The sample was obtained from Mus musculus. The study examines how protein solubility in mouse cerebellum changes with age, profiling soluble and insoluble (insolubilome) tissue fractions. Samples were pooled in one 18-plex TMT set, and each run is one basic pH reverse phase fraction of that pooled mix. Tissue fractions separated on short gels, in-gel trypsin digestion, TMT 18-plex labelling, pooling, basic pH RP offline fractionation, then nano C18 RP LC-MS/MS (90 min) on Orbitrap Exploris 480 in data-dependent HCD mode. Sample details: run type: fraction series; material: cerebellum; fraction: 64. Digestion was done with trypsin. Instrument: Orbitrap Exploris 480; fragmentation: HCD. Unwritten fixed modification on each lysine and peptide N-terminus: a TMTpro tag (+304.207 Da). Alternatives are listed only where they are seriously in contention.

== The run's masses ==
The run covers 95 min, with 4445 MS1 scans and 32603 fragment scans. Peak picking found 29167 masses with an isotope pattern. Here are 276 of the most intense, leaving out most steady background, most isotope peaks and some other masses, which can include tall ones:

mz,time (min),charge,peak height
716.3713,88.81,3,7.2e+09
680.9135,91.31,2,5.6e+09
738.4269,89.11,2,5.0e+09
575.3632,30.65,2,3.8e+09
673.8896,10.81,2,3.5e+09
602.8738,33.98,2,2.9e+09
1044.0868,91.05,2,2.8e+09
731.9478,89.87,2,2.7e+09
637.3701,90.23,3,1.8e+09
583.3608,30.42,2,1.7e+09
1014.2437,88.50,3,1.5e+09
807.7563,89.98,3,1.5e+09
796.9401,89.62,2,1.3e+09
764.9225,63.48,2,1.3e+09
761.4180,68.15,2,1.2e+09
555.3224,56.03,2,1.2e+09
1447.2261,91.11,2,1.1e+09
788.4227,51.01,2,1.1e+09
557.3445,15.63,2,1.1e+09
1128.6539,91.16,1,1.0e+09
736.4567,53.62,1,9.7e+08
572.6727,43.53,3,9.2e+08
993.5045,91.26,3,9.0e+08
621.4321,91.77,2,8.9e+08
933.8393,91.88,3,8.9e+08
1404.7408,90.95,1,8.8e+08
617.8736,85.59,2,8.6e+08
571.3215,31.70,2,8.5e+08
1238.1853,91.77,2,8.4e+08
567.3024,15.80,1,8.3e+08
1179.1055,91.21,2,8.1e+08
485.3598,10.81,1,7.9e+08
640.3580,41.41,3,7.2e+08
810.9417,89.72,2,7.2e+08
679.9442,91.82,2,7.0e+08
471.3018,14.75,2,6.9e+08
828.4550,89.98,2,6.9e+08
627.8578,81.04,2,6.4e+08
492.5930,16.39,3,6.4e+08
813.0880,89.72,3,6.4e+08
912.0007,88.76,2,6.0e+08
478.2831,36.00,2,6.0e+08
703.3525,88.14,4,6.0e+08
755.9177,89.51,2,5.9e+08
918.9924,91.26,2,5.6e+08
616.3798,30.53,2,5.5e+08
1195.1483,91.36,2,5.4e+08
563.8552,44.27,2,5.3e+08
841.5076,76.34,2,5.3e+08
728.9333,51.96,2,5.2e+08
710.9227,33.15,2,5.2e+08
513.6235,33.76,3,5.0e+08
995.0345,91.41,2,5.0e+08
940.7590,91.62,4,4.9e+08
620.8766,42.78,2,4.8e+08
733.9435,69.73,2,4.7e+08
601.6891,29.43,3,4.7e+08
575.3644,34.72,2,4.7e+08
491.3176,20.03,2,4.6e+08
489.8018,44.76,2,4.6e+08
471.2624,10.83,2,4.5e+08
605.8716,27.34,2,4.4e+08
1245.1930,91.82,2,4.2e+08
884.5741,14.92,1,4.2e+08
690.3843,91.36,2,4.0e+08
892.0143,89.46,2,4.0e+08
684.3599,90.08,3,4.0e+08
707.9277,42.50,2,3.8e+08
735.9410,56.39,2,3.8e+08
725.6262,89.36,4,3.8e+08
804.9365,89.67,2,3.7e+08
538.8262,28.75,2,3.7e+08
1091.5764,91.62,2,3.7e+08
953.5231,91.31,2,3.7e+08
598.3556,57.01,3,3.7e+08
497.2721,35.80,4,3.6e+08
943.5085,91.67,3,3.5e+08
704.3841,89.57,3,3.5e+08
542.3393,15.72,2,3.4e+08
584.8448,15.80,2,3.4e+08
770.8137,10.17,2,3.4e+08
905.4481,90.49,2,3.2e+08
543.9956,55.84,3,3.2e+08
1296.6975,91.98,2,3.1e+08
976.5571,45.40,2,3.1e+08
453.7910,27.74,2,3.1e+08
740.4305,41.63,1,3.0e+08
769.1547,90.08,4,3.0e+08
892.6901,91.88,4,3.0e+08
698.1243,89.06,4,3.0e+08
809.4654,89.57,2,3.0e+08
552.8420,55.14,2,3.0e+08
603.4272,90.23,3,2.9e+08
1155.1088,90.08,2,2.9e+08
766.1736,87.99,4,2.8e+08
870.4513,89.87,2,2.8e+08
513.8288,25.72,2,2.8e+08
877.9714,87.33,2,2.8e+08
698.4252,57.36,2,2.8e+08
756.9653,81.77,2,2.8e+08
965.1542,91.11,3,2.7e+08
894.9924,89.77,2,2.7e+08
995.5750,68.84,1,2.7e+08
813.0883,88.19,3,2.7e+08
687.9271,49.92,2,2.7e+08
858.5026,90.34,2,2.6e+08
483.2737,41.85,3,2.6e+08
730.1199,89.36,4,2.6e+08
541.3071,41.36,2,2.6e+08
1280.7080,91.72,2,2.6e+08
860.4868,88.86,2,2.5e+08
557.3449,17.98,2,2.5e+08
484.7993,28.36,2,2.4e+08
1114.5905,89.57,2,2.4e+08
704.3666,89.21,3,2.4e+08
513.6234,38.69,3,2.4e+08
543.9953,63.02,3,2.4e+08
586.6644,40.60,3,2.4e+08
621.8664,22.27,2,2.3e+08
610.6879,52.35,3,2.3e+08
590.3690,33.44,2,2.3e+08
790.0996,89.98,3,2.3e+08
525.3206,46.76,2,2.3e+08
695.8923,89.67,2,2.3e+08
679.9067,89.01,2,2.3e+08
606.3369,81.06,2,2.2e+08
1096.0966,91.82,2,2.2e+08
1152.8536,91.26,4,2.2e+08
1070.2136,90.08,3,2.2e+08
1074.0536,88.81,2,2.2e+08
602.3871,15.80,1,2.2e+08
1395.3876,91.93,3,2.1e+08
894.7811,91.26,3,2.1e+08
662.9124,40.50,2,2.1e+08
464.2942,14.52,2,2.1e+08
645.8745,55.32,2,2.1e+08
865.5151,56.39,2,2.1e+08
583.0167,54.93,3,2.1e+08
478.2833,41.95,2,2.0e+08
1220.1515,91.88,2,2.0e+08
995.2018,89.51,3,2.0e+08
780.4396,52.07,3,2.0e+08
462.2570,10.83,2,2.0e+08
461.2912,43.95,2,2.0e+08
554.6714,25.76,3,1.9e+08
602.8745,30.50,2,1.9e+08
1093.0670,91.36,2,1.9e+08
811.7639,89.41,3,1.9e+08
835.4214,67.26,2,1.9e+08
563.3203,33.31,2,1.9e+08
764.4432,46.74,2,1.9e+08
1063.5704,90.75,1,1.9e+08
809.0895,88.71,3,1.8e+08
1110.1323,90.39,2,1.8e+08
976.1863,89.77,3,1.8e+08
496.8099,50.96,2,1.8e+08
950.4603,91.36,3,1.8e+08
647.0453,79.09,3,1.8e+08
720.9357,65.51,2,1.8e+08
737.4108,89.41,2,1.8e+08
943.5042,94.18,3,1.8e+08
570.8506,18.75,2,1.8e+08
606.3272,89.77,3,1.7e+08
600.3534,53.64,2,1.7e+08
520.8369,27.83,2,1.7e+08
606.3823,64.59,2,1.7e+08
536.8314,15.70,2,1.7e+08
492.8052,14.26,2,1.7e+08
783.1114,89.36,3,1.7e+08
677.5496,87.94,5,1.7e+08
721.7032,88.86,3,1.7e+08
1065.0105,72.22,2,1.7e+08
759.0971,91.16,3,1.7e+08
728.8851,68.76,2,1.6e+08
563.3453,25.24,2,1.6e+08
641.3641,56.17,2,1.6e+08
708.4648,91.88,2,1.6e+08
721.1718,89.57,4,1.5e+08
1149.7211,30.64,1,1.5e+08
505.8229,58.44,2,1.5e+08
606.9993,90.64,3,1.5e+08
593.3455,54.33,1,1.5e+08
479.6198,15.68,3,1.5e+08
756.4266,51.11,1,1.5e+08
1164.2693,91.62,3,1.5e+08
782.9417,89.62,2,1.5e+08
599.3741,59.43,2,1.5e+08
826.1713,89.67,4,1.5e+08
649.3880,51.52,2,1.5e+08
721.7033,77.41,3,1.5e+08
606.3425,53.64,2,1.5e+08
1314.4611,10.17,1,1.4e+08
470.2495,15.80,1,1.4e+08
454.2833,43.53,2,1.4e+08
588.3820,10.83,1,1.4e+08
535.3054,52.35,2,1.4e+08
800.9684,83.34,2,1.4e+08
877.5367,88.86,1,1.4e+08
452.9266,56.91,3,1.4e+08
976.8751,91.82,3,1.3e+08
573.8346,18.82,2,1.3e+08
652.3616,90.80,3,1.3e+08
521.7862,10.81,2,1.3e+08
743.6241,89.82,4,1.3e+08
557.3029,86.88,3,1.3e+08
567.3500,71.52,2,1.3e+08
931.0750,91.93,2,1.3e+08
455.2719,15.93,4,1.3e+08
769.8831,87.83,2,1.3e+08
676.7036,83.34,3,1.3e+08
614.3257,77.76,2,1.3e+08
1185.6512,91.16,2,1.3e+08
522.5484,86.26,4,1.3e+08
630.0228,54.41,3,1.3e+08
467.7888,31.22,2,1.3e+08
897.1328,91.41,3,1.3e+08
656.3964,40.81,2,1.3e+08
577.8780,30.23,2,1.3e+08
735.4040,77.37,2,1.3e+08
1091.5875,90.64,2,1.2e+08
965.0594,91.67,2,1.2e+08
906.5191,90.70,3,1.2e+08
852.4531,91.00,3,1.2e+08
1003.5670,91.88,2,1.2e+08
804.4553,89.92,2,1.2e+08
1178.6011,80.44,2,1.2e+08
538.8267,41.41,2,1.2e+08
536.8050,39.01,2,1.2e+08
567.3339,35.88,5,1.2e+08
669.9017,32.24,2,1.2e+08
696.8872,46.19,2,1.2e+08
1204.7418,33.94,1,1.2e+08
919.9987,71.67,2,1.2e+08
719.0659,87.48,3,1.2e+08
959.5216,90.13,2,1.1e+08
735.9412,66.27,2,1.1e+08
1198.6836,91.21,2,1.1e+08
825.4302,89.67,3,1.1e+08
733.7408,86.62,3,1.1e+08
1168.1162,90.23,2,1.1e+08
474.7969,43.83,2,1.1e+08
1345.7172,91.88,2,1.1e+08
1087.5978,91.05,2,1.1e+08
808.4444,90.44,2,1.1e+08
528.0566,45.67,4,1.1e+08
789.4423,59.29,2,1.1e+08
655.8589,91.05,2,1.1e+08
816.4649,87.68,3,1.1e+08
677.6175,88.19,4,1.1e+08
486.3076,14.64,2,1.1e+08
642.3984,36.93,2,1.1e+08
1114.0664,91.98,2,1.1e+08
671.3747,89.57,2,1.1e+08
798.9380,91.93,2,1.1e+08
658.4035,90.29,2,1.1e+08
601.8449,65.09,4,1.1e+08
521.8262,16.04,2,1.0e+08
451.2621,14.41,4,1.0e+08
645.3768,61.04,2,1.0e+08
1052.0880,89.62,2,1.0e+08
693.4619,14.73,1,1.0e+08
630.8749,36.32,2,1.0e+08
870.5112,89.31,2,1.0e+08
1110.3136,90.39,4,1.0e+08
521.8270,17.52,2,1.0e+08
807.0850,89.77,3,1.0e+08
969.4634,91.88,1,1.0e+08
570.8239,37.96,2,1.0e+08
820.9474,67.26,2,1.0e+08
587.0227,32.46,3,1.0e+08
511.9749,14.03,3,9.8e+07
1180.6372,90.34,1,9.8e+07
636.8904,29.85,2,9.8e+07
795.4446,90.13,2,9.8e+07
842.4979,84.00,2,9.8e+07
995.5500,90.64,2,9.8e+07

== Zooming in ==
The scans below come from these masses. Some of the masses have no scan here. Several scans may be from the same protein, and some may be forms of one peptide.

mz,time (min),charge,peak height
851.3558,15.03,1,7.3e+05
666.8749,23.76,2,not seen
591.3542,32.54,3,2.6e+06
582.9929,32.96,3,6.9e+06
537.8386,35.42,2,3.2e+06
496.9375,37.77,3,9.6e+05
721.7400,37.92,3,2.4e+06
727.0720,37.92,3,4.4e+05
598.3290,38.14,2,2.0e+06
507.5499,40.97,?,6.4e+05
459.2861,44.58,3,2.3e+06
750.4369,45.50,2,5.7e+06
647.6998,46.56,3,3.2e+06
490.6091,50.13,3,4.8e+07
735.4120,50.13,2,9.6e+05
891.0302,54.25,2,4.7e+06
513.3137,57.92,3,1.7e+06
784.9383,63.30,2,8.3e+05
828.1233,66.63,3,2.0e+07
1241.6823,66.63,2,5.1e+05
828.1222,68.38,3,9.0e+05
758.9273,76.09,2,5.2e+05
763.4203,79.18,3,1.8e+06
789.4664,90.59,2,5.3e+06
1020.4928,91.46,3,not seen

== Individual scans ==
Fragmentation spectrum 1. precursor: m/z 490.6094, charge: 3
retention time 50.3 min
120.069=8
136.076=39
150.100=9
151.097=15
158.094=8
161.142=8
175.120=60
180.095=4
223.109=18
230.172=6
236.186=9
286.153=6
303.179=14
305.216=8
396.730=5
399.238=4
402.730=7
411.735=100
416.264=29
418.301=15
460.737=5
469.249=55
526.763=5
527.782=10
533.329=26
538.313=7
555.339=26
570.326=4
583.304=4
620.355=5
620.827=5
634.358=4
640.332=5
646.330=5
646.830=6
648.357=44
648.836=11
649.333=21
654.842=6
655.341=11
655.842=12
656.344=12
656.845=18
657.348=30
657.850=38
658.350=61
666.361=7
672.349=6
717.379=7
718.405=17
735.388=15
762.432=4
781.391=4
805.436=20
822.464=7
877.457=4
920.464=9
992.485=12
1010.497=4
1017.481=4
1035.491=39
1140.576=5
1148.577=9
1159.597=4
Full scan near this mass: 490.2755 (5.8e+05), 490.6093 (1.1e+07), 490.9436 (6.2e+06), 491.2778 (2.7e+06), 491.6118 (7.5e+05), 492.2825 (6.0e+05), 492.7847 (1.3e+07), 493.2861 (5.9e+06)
Peak annotations: 175.120 (y1 +R), 303.179 (y2 +Q), 416.264 (y3 +L), 822.464 (y6 +SYR), 411.735 (y6²⁺), 469.249 (y7²⁺ +D), 526.763 (y8²⁺ +D), 418.301 (b1 +L), 533.329 (b2 +D), 648.357 (b3 +D), 735.388 (b4 +S), 527.782 (b6²⁺ +YR), 158.094 (y1-NH3), 286.153 (y2-NH3), 399.238 (y3-NH3), 555.339 (y4-NH3), 718.405 (y5-NH3), 805.436 (y6-NH3), 402.730 (y6-H2O²⁺), 920.464 (y7-NH3), 460.737 (y7-NH3²⁺), 1035.491 (y8-NH3), 717.379 (b4-H2O), 620.355 (a3), 136.076 (imm(Y)), 305.216 (tag ion)
Best match: LDDSYRLQR (99%)

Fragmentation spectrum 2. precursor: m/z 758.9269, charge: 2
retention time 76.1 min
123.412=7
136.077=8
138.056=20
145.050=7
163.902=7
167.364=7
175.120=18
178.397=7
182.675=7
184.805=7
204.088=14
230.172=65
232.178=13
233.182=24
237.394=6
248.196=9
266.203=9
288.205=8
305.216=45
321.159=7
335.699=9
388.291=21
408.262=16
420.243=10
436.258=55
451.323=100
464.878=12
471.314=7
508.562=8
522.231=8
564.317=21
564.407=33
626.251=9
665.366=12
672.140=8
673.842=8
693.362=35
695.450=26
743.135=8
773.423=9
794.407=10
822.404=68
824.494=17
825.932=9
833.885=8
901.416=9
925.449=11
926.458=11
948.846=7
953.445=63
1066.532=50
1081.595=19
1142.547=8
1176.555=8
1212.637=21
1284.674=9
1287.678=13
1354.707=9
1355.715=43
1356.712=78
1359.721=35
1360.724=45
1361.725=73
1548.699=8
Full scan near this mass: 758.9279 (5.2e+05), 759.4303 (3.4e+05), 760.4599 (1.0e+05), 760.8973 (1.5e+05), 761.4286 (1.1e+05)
Peak annotations: 451.323 (y1 +K), 564.407 (y2 +I), 695.450 (y3 +M), 824.494 (y4 +E), 1081.595 (y6 +QE), 436.258 (b1 +M), 564.317 (b2 +Q), 693.362 (b3 +E), 822.404 (b4 +E), 953.445 (b5 +M), 1066.532 (b6 +I), 408.262 (a1), 665.366 (a3), 794.407 (a4), 925.449 (a5), 305.216 (tag ion), 926.458 (a5 13C)
Best match: MQEEMIK (99%)

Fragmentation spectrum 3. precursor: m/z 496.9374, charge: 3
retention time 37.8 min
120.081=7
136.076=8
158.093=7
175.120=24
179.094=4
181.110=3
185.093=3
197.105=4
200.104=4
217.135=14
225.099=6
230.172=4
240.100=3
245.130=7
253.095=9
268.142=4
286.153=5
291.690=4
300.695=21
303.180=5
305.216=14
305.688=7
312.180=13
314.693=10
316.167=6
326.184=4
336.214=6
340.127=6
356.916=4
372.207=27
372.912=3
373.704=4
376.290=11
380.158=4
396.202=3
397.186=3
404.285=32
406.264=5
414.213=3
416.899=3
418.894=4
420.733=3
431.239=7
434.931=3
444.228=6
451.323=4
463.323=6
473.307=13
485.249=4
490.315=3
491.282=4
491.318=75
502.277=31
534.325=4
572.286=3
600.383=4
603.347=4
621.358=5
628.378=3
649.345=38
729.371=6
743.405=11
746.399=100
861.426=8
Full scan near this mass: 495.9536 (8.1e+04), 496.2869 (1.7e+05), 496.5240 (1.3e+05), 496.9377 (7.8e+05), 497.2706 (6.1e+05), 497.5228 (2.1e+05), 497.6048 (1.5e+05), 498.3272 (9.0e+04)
Peak annotations: 175.120 (y1 +R), 303.180 (y2 +Q), 431.239 (y3 +Q), 502.277 (y4 +A), 649.345 (y5 +F), 746.399 (y6 +P), 373.704 (y6²⁺), 861.426 (y7 +D), 404.285 (b1 +V), 491.318 (b2 +S), 628.378 (b3 +H), 314.693 (b3²⁺), 743.405 (b4 +D), 372.207 (b4²⁺), 420.733 (b5²⁺ +P), 158.093 (y1-NH3), 286.153 (y2-NH3), 414.213 (y3-NH3), 485.249 (y4-NH3), 729.371 (y6-NH3), 473.307 (b2-H2O), 305.688 (b3-H2O²⁺), 376.290 (a1), 463.323 (a2), 600.383 (a3), 197.105 (SH-CO internal), 200.104 (AQ internal), 217.135 (PF-CO internal), 225.099 (SH internal), 245.130 (PF internal), 253.095 (HD internal), 316.167 (PFA internal), 340.127 (SHD internal), 444.228 (PFAQ internal), 572.286 (PFAQQ internal), 120.081 (imm(F)), 305.216 (tag ion)
Best match: VSHDPFAQQR (99%)

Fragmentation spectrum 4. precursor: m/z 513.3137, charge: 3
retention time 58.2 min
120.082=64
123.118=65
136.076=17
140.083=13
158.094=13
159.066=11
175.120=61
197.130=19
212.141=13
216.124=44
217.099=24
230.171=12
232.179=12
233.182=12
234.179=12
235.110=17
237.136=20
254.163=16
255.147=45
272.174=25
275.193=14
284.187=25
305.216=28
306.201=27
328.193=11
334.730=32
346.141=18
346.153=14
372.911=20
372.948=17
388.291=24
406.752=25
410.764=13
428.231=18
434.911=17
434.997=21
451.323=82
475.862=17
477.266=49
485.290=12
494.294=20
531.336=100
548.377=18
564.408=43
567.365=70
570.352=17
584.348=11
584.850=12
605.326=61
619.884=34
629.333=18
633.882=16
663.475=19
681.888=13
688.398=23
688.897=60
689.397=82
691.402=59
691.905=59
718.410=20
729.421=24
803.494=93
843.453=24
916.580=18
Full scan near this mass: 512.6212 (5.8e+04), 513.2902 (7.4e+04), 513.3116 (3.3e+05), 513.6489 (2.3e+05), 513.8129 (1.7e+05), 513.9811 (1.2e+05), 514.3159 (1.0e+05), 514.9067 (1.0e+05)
Peak annotations: 175.120 (y1 +R), 272.174 (y2 +P), 567.365 (y5 +PVV), 284.187 (y5²⁺), 410.764 (y7²⁺ +PR), 531.336 (y9²⁺ +QL), 477.266 (b2 +GD), 605.326 (b3 +Q), 718.410 (b4 +L), 584.348 (b8²⁺), 633.882 (b9²⁺ +V), 158.094 (y1-NH3), 254.163 (y2-H2O), 255.147 (y2-NH3), 803.494 (y7-NH3), 916.580 (y8-NH3), 305.216 (tag ion), 584.850 (b8²⁺ 13C)
Best match: GDQLPRPVVPR (99%)

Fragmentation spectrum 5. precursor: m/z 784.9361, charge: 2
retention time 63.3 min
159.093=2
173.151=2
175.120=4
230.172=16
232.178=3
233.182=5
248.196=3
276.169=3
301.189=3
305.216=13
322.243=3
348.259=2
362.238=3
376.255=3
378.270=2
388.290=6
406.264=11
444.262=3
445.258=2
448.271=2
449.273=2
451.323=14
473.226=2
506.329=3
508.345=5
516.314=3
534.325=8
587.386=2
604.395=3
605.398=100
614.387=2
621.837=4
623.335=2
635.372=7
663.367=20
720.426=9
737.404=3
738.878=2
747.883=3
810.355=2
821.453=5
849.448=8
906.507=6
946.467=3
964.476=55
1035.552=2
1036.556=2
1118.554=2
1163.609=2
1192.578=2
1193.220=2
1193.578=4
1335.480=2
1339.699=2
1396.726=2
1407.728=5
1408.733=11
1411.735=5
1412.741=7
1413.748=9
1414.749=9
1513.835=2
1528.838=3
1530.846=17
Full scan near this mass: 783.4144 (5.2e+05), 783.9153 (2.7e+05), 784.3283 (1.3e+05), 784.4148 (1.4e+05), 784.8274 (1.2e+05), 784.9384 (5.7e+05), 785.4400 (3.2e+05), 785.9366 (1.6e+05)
Peak annotations: 451.323 (y1 +K), 508.345 (y2 +G), 605.398 (y3 +P), 720.426 (y4 +D), 906.507 (y5 +W), 1035.552 (y6 +E), 1163.609 (y7 +Q), 406.264 (b1 +T), 534.325 (b2 +Q), 663.367 (b3 +E), 849.448 (b4 +W), 964.476 (b5 +D), 1118.554 (b7 +PG), 587.386 (y3-H2O), 516.314 (b2-H2O), 946.467 (b5-H2O), 378.270 (a1), 506.329 (a2), 635.372 (a3), 821.453 (a4), 159.093 (imm(W)), 305.216 (tag ion), 1036.556 (y6 13C)
Best match: TQEWDPGK (99%)

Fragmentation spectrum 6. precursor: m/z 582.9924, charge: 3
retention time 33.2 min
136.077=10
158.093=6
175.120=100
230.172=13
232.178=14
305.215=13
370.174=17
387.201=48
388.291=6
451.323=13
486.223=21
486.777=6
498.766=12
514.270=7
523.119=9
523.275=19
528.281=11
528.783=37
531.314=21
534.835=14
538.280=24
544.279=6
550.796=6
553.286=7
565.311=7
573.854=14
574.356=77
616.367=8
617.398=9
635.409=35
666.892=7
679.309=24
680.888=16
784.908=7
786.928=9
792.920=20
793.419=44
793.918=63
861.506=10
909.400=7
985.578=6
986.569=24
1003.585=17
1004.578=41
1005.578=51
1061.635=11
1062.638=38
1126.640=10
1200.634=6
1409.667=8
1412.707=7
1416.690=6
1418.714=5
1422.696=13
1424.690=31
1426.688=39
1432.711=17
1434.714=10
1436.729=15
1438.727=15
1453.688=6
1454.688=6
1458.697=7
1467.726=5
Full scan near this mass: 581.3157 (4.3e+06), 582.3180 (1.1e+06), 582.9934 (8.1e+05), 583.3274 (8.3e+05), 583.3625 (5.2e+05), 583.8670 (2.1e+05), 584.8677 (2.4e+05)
Peak annotations: 175.120 (y1 +R), 387.201 (y3 +PD), 679.309 (y5 +YE), 909.400 (y7 +TE), 534.835 (b4²⁺), 616.367 (b5²⁺ +Y), 680.888 (b6²⁺ +E), 786.928 (b8²⁺ +PD), 158.093 (y1-NH3), 370.174 (y3-NH3), 136.077 (imm(Y)), 305.215 (tag ion)
Best match: TKTEYEPDR (98%)

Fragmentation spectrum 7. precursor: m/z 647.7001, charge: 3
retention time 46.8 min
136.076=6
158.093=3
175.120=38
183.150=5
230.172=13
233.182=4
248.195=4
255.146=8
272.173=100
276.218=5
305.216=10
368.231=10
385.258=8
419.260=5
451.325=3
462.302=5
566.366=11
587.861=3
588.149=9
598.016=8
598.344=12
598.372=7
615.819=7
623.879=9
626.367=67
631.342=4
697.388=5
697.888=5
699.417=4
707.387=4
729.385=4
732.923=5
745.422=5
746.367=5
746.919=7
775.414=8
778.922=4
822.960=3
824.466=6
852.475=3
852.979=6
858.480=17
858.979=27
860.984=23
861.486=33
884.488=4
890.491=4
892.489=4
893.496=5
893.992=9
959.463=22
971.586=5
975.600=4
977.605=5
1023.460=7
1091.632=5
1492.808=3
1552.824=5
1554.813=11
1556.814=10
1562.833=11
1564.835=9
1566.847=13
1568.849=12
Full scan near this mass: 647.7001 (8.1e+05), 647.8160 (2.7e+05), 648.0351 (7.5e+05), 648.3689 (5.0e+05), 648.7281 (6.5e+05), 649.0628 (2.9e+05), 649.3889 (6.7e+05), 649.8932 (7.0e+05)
Peak annotations: 175.120 (y1 +R), 385.258 (y3 +PI), 598.372 (y6 +GGV), 699.417 (y7 +T), 566.366 (y8²⁺ +K), 623.879 (y9²⁺ +D), 745.422 (y11²⁺ +QD), 729.385 (b8²⁺), 778.922 (b9²⁺ +V), 158.093 (y1-NH3), 368.231 (y3-NH3), 631.342 (b3-CH4SO), 746.367 (b4-CH4SO), 626.367 (p-CH4SO³⁺), 305.216 (tag ion)
Best match: M[+15.9949]QDDKTGGVPIR (95%) or M[+15.9949]QDDKTGGVIPR (5%)

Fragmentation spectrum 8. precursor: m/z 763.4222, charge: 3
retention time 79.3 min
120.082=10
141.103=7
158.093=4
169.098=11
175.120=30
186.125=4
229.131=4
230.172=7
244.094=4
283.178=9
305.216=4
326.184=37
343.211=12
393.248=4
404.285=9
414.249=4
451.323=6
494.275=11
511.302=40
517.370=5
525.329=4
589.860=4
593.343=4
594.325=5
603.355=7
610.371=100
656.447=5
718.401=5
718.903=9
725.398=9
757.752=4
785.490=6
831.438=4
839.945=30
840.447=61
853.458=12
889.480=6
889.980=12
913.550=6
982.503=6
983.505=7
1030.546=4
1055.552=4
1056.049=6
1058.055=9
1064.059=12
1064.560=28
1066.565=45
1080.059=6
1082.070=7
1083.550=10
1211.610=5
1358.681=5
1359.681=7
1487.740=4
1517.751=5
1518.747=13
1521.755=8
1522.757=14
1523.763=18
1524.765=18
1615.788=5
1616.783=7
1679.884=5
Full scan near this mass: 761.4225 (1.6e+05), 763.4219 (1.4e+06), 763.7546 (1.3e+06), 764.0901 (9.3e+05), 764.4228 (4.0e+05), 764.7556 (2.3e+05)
Peak annotations: 175.120 (y1 +R), 343.211 (y3 +PA), 414.249 (y4 +A), 511.302 (y5 +P), 610.371 (y6 +V), 725.398 (y7 +D), 853.458 (y8 +Q), 982.503 (y9 +E), 1083.550 (y10 +T), 1211.610 (y11 +Q), 1358.681 (y12 +F), 1615.788 (y14 +EQ), 404.285 (b1 +V), 517.370 (b2 +L), 603.355 (b7²⁺), 718.401 (b9²⁺ +TE), 839.945 (b11²⁺ +QD), 889.480 (b12²⁺ +V), 158.093 (y1-NH3), 229.131 (y2-NH3), 326.184 (y3-NH3), 494.275 (y5-NH3), 593.343 (y6-NH3), 656.447 (b3-NH3), 785.490 (b4-NH3), 393.248 (b4-NH3²⁺), 913.550 (b5-NH3), 831.438 (b11-NH3²⁺), 757.752 (p-NH3³⁺), 141.103 (PA-CO internal), 169.098 (PA internal), 244.094 (QD internal), 120.082 (imm(F)), 305.216 (tag ion), 718.903 (b9²⁺ 13C), 983.505 (y9 13C), 1359.681 (y12 13C), 1616.783 (y14 13C)
Best match: VLREQFQTEQDVPAPAR (99%)

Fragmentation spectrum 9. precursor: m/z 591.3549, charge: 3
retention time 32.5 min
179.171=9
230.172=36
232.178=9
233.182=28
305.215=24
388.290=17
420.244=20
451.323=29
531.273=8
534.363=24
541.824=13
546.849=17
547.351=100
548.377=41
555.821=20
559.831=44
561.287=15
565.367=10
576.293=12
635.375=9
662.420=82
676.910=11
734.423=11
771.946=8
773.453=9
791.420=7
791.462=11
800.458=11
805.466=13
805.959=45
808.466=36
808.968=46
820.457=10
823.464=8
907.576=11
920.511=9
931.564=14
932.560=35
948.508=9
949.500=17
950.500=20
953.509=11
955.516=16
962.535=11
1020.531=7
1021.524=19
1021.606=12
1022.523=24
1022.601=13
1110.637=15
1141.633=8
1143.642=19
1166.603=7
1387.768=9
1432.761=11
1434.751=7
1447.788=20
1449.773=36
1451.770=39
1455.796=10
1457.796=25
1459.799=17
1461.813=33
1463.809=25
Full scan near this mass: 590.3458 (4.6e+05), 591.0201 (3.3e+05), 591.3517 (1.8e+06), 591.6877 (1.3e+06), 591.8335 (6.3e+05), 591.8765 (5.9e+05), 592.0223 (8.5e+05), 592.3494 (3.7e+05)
Peak annotations: 451.323 (y1 +K), 565.367 (y2 +N), 662.420 (y3 +P), 791.462 (y4 +E), 920.511 (y5 +E), 676.910 (y6²⁺ +K), 420.244 (b1 +D), 1110.637 (b4 +KEE), 555.821 (b4²⁺), 773.453 (y4-H2O), 305.215 (tag ion)
Best match: DKEEPNK (99%)

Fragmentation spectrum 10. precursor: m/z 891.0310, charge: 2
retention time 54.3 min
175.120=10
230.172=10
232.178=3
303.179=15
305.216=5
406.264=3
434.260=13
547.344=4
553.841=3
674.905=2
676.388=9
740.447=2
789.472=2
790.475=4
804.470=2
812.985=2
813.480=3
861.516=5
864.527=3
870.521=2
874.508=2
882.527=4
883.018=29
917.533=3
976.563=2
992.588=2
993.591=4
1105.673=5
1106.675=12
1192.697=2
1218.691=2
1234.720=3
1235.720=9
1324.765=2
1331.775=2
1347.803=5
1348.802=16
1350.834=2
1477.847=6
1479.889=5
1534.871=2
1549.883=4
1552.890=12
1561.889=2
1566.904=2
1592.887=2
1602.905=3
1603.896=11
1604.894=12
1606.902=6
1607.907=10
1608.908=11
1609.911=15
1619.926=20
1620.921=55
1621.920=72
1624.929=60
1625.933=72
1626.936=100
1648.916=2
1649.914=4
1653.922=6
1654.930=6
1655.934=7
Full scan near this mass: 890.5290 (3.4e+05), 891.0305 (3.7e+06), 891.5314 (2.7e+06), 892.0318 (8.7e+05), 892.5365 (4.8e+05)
Peak annotations: 175.120 (y1 +R), 303.179 (y2 +Q), 864.527 (y4 +KE), 992.588 (y5 +Q), 1105.673 (y6 +L), 1234.720 (y7 +E), 1347.803 (y8 +L), 434.260 (b1 +E), 547.344 (b2 +L), 676.388 (b3 +E), 789.472 (b4 +L), 917.533 (b5 +Q), 406.264 (a1), 305.216 (tag ion)
Best match: ELELQKEQR (90%)

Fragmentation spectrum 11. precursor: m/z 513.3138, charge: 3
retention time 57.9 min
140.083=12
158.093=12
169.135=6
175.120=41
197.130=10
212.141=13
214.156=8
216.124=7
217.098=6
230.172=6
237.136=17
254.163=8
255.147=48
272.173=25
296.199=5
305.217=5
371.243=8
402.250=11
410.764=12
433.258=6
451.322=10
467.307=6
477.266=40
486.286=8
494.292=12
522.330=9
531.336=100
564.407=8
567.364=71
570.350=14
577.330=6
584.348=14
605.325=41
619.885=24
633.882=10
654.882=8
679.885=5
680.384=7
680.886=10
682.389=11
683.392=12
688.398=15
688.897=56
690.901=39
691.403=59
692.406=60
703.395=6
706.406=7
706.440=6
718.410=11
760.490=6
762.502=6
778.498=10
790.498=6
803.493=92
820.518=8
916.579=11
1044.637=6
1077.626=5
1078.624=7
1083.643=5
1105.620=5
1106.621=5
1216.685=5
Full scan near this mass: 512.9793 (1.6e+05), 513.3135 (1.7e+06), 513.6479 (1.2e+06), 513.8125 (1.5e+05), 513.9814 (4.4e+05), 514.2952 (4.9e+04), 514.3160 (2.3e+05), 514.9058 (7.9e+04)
The same precursor as scan 4 and at about the same time. Shared peaks include that scan's b4, b8²⁺, b9²⁺, y1, y2, y5, y7²⁺ and y9²⁺.
Peak annotations: 175.120 (y1 +R), 272.173 (y2 +P), 371.243 (y3 +V), 567.364 (y5 +PV), 820.518 (y7 +PR), 410.764 (y7²⁺), 467.307 (y8²⁺ +L), 531.336 (y9²⁺ +Q), 477.266 (b2 +GD), 605.325 (b3 +Q), 718.410 (b4 +L), 486.286 (b6²⁺ +PR), 584.348 (b8²⁺ +PV), 633.882 (b9²⁺ +V), 158.093 (y1-NH3), 254.163 (y2-H2O), 255.147 (y2-NH3), 706.440 (y6-NH3), 803.493 (y7-NH3), 402.250 (y7-NH3²⁺), 916.579 (y8-NH3), 1044.637 (y9-NH3), 577.330 (a3), 169.135 (PV-CO internal), 197.130 (PV internal), 296.199 (PVV internal), 305.217 (tag ion)
Best match: GDQLPRPVVPR (99%)

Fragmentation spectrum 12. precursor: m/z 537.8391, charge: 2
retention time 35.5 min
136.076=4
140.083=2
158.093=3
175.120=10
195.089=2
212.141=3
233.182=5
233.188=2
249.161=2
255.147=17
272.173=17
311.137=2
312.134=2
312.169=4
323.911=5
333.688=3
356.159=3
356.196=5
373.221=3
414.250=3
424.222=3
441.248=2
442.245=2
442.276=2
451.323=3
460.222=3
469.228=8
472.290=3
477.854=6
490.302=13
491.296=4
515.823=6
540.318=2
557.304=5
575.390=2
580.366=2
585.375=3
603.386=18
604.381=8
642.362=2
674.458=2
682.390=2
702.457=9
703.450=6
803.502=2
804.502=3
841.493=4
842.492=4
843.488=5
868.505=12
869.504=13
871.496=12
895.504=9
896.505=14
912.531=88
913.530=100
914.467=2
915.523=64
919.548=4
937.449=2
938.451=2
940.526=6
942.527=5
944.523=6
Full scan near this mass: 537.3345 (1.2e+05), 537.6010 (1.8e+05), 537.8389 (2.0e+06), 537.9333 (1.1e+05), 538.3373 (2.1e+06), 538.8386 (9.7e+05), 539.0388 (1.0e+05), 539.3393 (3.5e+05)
Peak annotations: 175.120 (y1 +R), 272.173 (y2 +P), 373.221 (y3 +T), 472.290 (y4 +V), 585.375 (y5 +L), 490.302 (b2 +AN), 603.386 (b3 +L), 702.457 (b4 +V), 803.502 (b5 +T), 158.093 (y1-NH3), 255.147 (y2-NH3), 356.196 (y3-NH3), 682.390 (y6-NH3), 575.390 (a3), 674.458 (a4)
Best match: ANLVTPR (99%)

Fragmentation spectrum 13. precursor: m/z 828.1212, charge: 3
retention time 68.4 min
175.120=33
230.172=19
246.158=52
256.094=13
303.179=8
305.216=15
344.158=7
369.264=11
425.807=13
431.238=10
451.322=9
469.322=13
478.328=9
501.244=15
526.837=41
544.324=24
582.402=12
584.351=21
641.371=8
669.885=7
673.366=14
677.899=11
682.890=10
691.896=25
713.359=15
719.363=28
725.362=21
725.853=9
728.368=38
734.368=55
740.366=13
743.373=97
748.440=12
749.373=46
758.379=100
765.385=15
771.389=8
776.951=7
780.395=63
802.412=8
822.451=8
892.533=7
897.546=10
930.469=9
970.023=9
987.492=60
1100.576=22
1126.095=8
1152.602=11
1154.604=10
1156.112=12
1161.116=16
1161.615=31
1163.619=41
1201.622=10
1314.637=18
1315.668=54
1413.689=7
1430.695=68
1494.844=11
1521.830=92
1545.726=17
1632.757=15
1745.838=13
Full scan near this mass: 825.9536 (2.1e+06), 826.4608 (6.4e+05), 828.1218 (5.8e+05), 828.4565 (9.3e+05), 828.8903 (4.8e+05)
Peak annotations: 175.120 (y1 +R), 303.179 (y2 +Q), 431.238 (y3 +Q), 544.324 (y4 +I), 673.366 (y5 +E), 802.412 (y6 +E), 930.469 (y7 +Q), 987.492 (y8 +G), 1100.576 (y9 +I), 1201.622 (y10 +T), 1315.668 (y11 +N), 1430.695 (y12 +D), 1545.726 (y13 +D), 1632.757 (y14 +S), 1745.838 (y15 +L), 369.264 (b1²⁺ +K), 425.807 (b2²⁺ +L), 469.322 (b3²⁺ +S), 526.837 (b4²⁺ +D), 584.351 (b5²⁺ +D), 641.371 (b6²⁺ +N), 691.896 (b7²⁺ +T), 748.440 (b8²⁺ +I), 776.951 (b9²⁺ +G), 970.023 (b12²⁺ +QEE), 682.890 (b7-H2O²⁺), 822.451 (p-NH3³⁺), 305.216 (tag ion)
Best match: KLSDDNTIGQEEIQQR (99%)

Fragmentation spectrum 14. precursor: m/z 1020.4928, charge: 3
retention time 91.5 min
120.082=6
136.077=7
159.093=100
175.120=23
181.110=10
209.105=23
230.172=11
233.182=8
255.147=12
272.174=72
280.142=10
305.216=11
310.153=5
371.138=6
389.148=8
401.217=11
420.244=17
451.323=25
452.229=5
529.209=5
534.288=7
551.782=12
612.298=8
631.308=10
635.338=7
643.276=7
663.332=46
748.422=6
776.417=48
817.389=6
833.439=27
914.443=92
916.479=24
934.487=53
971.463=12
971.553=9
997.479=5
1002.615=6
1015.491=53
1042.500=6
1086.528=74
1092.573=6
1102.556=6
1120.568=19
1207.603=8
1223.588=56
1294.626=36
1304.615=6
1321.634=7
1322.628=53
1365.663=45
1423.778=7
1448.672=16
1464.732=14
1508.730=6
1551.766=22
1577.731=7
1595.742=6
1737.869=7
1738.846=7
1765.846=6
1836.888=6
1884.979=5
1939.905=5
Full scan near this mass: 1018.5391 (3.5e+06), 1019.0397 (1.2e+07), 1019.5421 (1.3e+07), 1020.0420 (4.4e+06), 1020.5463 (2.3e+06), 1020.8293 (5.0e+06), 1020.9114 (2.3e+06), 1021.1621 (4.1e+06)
Peak annotations: 175.120 (y1 +R), 272.174 (y2 +P), 401.217 (y3 +E), 631.308 (y5 +TE), 817.389 (y6 +W), 914.443 (y7 +P), 1015.491 (y8 +T), 1086.528 (y9 +A), 1223.588 (y10 +H), 612.298 (y10²⁺), 1294.626 (y11 +A), 1365.663 (y12 +A), 1464.732 (y13 +V), 1551.766 (y14 +S), 1939.905 (y17 +SDW), 420.244 (b1 +D), 534.288 (b2 +N), 663.332 (b3 +E), 776.417 (b4 +I), 833.439 (b5 +G), 934.487 (b6 +T), 1120.568 (b7 +W), 1207.603 (b8 +S), 1322.628 (b9 +D), 1595.742 (b11 +WS), 1765.846 (b13 +VA), 1836.888 (b14 +A), 255.147 (y2-NH3), 997.479 (y8-H2O), 916.479 (b6-H2O), 1102.556 (b7-H2O), 1304.615 (b9-H2O), 1577.731 (b11-H2O), 635.338 (a3), 748.422 (a4), 1092.573 (a7), 181.110 (AH-CO internal), 209.105 (AH internal), 280.142 (AAH internal), 310.153 (HAT internal), 371.138 (WSD-H2O internal), 389.148 (WSD internal), 643.276 (PWTEE internal), 159.093 (imm(W)), 305.216 (tag ion)
Best match: DNEIGTWSDWSVAAHATPWTEEPR (99%)

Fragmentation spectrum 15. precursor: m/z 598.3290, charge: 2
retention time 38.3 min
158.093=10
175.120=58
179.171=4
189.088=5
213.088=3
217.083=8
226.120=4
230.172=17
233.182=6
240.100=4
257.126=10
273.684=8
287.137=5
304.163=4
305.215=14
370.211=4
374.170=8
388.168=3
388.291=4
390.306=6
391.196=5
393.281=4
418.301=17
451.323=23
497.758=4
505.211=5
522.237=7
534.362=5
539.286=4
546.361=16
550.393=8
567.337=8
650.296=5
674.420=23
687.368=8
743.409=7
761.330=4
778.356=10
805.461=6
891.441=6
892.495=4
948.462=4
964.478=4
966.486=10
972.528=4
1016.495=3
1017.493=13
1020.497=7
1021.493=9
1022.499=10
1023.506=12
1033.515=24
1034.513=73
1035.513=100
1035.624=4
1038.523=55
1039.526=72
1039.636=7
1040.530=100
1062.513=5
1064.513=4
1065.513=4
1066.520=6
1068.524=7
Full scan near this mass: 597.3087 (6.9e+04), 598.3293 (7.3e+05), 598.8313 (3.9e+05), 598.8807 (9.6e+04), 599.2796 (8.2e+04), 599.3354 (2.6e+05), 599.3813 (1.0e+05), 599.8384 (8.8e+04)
Peak annotations: 175.120 (y1 +R), 304.163 (y2 +E), 391.196 (y3 +S), 522.237 (y4 +M), 650.296 (y5 +Q), 778.356 (y6 +Q), 418.301 (b1 +L), 546.361 (b2 +Q), 674.420 (b3 +Q), 805.461 (b4 +M), 892.495 (b5 +S), 158.093 (y1-NH3), 287.137 (y2-NH3), 374.170 (y3-NH3), 505.211 (y4-NH3), 761.330 (y6-NH3), 390.306 (a1), 388.168 (QQM internal), 305.215 (tag ion)
Best match: LQQMSER (99%)

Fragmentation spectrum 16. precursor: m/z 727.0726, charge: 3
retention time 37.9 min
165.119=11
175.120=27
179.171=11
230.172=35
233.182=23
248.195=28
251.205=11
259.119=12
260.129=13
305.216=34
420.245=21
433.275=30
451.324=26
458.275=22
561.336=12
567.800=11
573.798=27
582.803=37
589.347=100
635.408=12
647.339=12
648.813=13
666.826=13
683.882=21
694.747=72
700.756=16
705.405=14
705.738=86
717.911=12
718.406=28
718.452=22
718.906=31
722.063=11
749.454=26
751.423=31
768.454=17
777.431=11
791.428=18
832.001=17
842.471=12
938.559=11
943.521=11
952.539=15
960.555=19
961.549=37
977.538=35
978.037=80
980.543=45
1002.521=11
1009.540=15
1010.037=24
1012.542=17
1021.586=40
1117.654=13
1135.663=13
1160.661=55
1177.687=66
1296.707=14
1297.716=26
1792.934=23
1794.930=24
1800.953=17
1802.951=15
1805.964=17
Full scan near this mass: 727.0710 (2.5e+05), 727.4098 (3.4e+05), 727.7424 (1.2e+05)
Peak annotations: 451.324 (y1 +K), 433.275 (b1 +Q), 561.336 (b2 +Q), 683.882 (b6²⁺), 791.428 (b8²⁺ +SQ), 749.454 (y4-CH4SO), 705.738 (p-CH4SO³⁺), 305.216 (tag ion)
Best match: QQEEKDSQM[+15.9949]K (90%)

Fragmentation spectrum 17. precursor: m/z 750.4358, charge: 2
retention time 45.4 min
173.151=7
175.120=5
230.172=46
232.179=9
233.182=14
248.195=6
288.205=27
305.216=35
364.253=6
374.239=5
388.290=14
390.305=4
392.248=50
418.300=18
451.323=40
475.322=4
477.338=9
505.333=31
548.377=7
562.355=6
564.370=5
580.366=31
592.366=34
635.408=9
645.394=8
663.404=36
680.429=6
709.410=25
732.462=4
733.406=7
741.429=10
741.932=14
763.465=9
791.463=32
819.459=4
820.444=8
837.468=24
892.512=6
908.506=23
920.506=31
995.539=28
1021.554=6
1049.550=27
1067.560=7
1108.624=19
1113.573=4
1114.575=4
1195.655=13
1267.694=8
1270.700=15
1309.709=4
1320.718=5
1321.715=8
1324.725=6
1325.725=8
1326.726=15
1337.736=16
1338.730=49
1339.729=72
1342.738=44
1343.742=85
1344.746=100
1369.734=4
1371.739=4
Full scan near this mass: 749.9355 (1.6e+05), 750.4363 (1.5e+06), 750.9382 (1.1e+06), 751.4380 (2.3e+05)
Peak annotations: 451.323 (y1 +K), 580.366 (y2 +E), 709.410 (y3 +E), 837.468 (y4 +Q), 908.506 (y5 +A), 995.539 (y6 +S), 1108.624 (y7 +L), 392.248 (b1 +S), 505.333 (b2 +L), 592.366 (b3 +S), 663.404 (b4 +A), 791.463 (b5 +Q), 920.506 (b6 +E), 1049.550 (b7 +E), 562.355 (y2-H2O), 819.459 (y4-H2O), 820.444 (y4-NH3), 645.394 (b4-H2O), 364.253 (a1), 477.338 (a2), 564.370 (a3), 635.408 (a4), 763.465 (a5), 892.512 (a6), 1021.554 (a7), 741.429 (p-H2O²⁺), 305.216 (tag ion), 741.932 (p-H2O²⁺ 13C)
Best match: SLSAQEEK (99%)

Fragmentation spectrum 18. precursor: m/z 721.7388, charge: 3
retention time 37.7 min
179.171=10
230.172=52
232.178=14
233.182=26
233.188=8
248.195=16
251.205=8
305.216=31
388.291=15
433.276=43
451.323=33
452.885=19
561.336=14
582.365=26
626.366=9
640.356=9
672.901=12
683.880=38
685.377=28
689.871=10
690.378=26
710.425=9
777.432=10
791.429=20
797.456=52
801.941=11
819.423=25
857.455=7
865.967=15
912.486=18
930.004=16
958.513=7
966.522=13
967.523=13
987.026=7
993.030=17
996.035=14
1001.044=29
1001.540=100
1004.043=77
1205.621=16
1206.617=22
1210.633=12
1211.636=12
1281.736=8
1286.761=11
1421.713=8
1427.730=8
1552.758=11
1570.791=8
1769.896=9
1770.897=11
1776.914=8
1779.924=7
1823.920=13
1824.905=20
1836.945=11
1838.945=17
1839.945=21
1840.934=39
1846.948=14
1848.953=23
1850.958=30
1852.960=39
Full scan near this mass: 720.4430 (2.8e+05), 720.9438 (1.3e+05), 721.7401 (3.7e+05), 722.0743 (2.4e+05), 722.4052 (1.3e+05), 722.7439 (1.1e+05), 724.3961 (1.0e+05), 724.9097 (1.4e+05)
Relative to scan 16, this peptide measures about 16.00 Da lighter. Recurring here: scan 16's b1, b2, b6²⁺, b8²⁺ and y1.
Peak annotations: 451.323 (y1 +K), 582.365 (y2 +M), 710.425 (y3 +Q), 797.456 (y4 +S), 912.486 (y5 +D), 672.901 (y6²⁺ +K), 801.941 (y8²⁺ +EE), 865.967 (y9²⁺ +Q), 433.276 (b1 +Q), 561.336 (b2 +Q), 690.378 (b3 +E), 819.423 (b4 +E), 626.366 (b5²⁺ +K), 683.880 (b6²⁺ +D), 791.429 (b8²⁺ +SQ), 857.455 (y9-NH3²⁺), 305.216 (tag ion)
Best match: QQEEKDSQMK (99%)

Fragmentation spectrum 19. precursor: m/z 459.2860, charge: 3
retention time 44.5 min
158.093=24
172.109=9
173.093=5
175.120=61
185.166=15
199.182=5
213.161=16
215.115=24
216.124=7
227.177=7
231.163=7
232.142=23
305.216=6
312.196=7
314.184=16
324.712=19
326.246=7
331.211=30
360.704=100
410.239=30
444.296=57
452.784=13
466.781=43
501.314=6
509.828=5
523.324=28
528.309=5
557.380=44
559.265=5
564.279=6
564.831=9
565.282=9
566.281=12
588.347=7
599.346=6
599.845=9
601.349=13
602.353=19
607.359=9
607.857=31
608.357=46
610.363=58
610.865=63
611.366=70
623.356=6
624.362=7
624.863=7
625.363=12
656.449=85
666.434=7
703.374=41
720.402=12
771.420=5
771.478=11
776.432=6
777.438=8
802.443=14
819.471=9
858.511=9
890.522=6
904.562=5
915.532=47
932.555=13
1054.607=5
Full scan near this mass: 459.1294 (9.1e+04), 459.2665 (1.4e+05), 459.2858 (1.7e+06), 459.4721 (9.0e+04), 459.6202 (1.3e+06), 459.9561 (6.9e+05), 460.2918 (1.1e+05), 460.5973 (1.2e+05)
Peak annotations: 175.120 (y1 +R), 232.142 (y2 +G), 331.211 (y3 +V), 444.296 (y4 +I), 557.380 (y5 +I), 656.449 (y6 +V), 771.478 (y7 +D), 858.511 (y8 +S), 915.532 (y9 +G), 231.163 (b1²⁺ +R), 720.402 (b4 +GSD), 360.704 (b4²⁺), 819.471 (b5 +V), 410.239 (b5²⁺), 932.555 (b6 +I), 466.781 (b6²⁺), 523.324 (b7²⁺ +I), 158.093 (y1-NH3), 215.115 (y2-NH3), 314.184 (y3-NH3), 501.314 (b2-NH3), 588.347 (b3-NH3), 703.374 (b4-NH3), 802.443 (b5-NH3), 904.562 (a6), 185.166 (VI-CO internal), 199.182 (II-CO internal), 213.161 (VI internal), 227.177 (II internal), 326.246 (VII internal), 305.216 (tag ion)
Best match: RGSDVIIVGR (99%)

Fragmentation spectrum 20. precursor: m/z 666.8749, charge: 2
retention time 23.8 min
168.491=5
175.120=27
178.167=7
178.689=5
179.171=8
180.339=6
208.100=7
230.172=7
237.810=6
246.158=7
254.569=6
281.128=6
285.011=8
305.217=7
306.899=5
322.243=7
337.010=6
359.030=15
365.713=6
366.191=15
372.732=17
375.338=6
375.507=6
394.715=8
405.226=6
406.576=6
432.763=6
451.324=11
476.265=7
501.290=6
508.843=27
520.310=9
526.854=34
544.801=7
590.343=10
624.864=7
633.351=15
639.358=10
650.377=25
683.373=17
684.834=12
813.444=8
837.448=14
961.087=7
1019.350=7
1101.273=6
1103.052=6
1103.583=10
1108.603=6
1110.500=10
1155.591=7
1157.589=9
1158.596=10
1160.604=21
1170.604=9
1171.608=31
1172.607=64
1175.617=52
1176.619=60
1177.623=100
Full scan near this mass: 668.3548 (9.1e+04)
Peak annotations: 175.120 (y1 +R), 246.158 (y2 +A), 650.377 (y6), 813.444 (y7 +Y), 520.310 (b2 +SQ), 683.373 (b3 +Y), 837.448 (b5 +PG), 366.191 (y3-NH3), 633.351 (y6-NH3), 305.217 (tag ion)
Best match: SQYPGLHAR (98%)

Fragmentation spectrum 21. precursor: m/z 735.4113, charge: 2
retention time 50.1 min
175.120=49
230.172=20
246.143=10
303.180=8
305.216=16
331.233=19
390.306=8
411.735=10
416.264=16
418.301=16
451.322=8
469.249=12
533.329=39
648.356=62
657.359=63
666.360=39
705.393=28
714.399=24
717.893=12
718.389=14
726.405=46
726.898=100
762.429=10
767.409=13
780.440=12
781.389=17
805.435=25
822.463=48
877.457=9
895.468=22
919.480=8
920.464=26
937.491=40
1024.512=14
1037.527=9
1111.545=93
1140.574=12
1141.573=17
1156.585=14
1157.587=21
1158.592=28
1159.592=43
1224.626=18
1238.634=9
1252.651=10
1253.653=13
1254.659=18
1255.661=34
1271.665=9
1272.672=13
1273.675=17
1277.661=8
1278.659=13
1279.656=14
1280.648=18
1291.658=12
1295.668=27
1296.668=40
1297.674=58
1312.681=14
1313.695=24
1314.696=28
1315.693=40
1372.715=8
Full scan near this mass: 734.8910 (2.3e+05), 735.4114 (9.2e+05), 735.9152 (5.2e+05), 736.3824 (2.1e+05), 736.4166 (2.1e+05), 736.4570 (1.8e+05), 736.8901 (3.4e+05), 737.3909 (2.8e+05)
Same neutral mass as scan 1, in a different charge state and at about the same time. The peaks in common include scan 1's b2, b3, y1, y2, y3, y6, y6²⁺ and y7²⁺.
Peak annotations: 175.120 (y1 +R), 303.180 (y2 +Q), 416.264 (y3 +L), 822.463 (y6 +SYR), 411.735 (y6²⁺), 937.491 (y7 +D), 469.249 (y7²⁺), 418.301 (b1 +L), 533.329 (b2 +D), 648.356 (b3 +D), 805.435 (y6-NH3), 919.480 (y7-H2O), 920.464 (y7-NH3), 1037.527 (b6-NH3), 390.306 (a1), 726.405 (p-H2O²⁺), 726.898 (p-NH3²⁺), 305.216 (tag ion)
Best match: LDDSYRLQR (99%)

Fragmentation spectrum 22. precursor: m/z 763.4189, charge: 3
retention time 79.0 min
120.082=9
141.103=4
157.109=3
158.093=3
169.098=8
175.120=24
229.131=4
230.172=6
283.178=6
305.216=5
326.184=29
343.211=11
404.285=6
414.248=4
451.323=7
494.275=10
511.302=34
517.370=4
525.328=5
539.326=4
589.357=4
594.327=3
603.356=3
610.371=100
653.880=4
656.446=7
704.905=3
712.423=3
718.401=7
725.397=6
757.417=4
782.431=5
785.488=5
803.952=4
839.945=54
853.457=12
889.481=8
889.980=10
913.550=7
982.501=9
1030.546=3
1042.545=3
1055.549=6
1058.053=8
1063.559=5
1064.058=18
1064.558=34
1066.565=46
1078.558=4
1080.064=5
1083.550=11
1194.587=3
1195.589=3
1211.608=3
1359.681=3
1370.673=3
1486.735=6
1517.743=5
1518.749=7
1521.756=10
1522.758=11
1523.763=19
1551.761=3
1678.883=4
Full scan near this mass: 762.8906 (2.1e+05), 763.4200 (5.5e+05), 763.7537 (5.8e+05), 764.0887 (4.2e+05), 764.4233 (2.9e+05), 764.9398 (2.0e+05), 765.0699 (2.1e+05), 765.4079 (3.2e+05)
Same precursor as scan 8 and at about the same time. Recurring here: scan 8's y4, y5, y6, y7, y8, y9, y10 and y11.
Peak annotations: 175.120 (y1 +R), 343.211 (y3 +PA), 414.248 (y4 +A), 511.302 (y5 +P), 610.371 (y6 +V), 725.397 (y7 +D), 853.457 (y8 +Q), 982.501 (y9 +E), 1083.550 (y10 +T), 1211.608 (y11 +Q), 1486.735 (y13 +QF), 404.285 (b1 +V), 517.370 (b2 +L), 539.326 (b6²⁺), 603.356 (b7²⁺ +Q), 653.880 (b8²⁺ +T), 718.401 (b9²⁺ +E), 782.431 (b10²⁺ +Q), 1678.883 (b11 +D), 839.945 (b11²⁺), 889.481 (b12²⁺ +V), 157.109 (y1-H2O), 158.093 (y1-NH3), 229.131 (y2-NH3), 326.184 (y3-NH3), 494.275 (y5-NH3), 1194.587 (y11-NH3), 656.446 (b3-NH3), 785.488 (b4-NH3), 913.550 (b5-NH3), 757.417 (p-H2O³⁺), 141.103 (PA-CO internal), 169.098 (PA internal), 120.082 (imm(F)), 305.216 (tag ion), 889.980 (b12²⁺ 13C), 1195.589 (y11-NH3 13C)
Best match: VLREQFQTEQDVPAPAR (99%)

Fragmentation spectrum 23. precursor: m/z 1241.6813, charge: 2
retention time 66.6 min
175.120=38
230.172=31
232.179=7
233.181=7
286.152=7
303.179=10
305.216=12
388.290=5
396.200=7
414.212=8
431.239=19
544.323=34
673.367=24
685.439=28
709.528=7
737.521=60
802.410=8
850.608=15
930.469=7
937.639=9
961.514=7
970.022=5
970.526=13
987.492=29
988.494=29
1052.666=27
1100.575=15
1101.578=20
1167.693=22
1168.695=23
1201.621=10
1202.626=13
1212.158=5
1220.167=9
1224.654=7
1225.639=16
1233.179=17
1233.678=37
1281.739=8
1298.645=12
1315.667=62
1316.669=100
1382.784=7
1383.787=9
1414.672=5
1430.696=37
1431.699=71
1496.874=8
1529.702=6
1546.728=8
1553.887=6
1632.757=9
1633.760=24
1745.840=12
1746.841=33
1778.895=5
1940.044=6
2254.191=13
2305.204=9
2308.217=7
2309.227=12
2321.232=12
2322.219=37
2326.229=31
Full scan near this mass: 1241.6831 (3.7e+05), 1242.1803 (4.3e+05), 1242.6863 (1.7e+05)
Same neutral mass as scan 13, in a different charge state, but 2 min earlier. Recurring here: scan 13's y7, y8, y9, y10, y11, y12, y14 and y15.
Peak annotations: 175.120 (y1 +R), 303.179 (y2 +Q), 431.239 (y3 +Q), 544.323 (y4 +I), 673.367 (y5 +E), 802.410 (y6 +E), 930.469 (y7 +Q), 987.492 (y8 +G), 1100.575 (y9 +I), 1201.621 (y10 +T), 1315.667 (y11 +N), 1430.696 (y12 +D), 1632.757 (y14 +SD), 1745.840 (y15 +L), 737.521 (b1 +K), 850.608 (b2 +L), 937.639 (b3 +S), 1052.666 (b4 +D), 1167.693 (b5 +D), 1281.739 (b6 +N), 1382.784 (b7 +T), 970.022 (b12²⁺), 286.152 (y2-NH3), 414.212 (y3-NH3), 1298.645 (y11-NH3), 961.514 (b12-NH3²⁺), 709.528 (a1), 305.216 (tag ion), 988.494 (y8 13C), 1101.578 (y9 13C), 1168.695 (b5 13C), 1202.626 (y10 13C), 1316.669 (y11 13C), 1383.787 (b7 13C)
Best match: KLSDDNTIGQEEIQQR (99%)

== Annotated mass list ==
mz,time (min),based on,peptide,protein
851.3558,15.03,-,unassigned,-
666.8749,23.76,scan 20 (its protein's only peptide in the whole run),SQYPGLHAR,Man2c1 (rests on one peptide)
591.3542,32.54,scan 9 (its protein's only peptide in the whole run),DKEEPNK,Gprasp2 (rests on one peptide)
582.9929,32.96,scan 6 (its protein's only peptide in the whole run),TKTEYEPDR,Nsg1 (rests on one peptide)
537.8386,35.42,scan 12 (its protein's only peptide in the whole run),ANLVTPR,Polr3a (rests on one peptide)
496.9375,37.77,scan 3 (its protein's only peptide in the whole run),VSHDPFAQQR,Ripk1 (rests on one peptide)
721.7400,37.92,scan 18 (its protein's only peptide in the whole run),QQEEKDSQMK,Rasal2 (rests on one peptide)
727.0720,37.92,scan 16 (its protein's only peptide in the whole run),QQEEKDSQM[+15.9949]K,Rasal2 (rests on one peptide)
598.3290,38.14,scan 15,LQQMSER,Kxd1
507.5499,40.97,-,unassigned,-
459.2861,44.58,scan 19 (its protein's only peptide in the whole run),RGSDVIIVGR,Umps (rests on one peptide)
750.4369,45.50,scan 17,SLSAQEEK,Sptan1
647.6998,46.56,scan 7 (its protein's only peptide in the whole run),M[+15.9949]QDDKTGGVPIR,Rgs6 (rests on one peptide)
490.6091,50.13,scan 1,LDDSYRLQR,Sptan1
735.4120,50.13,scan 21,LDDSYRLQR,Sptan1
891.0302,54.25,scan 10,ELELQKEQR,Sptan1
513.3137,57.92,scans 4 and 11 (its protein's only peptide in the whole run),GDQLPRPVVPR,Znf48 (rests on one peptide)
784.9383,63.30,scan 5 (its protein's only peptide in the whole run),TQEWDPGK,Tenm1 (rests on one peptide)
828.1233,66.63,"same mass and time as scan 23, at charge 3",KLSDDNTIGQEEIQQR,Sptan1
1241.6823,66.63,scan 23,KLSDDNTIGQEEIQQR,Sptan1
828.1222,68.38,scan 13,KLSDDNTIGQEEIQQR,Sptan1
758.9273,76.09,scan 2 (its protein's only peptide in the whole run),MQEEMIK,Fer (rests on one peptide)
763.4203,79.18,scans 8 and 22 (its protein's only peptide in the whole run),VLREQFQTEQDVPAPAR,Rnf170 (rests on one peptide)
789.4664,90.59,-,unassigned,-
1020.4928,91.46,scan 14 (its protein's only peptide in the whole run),DNEIGTWSDWSVAAHATPWTEEPR,Cntfr (rests on one peptide)

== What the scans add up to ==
- Scans 1, 10, 13, 17, 21 and 23: 4 peptides of Spectrin alpha chain, non-erythrocytic 1 (Sptan1, P16546). These scans cover residues 357-365, 515-522, 1829-1844 and 2190-2198 of its 2472 residues.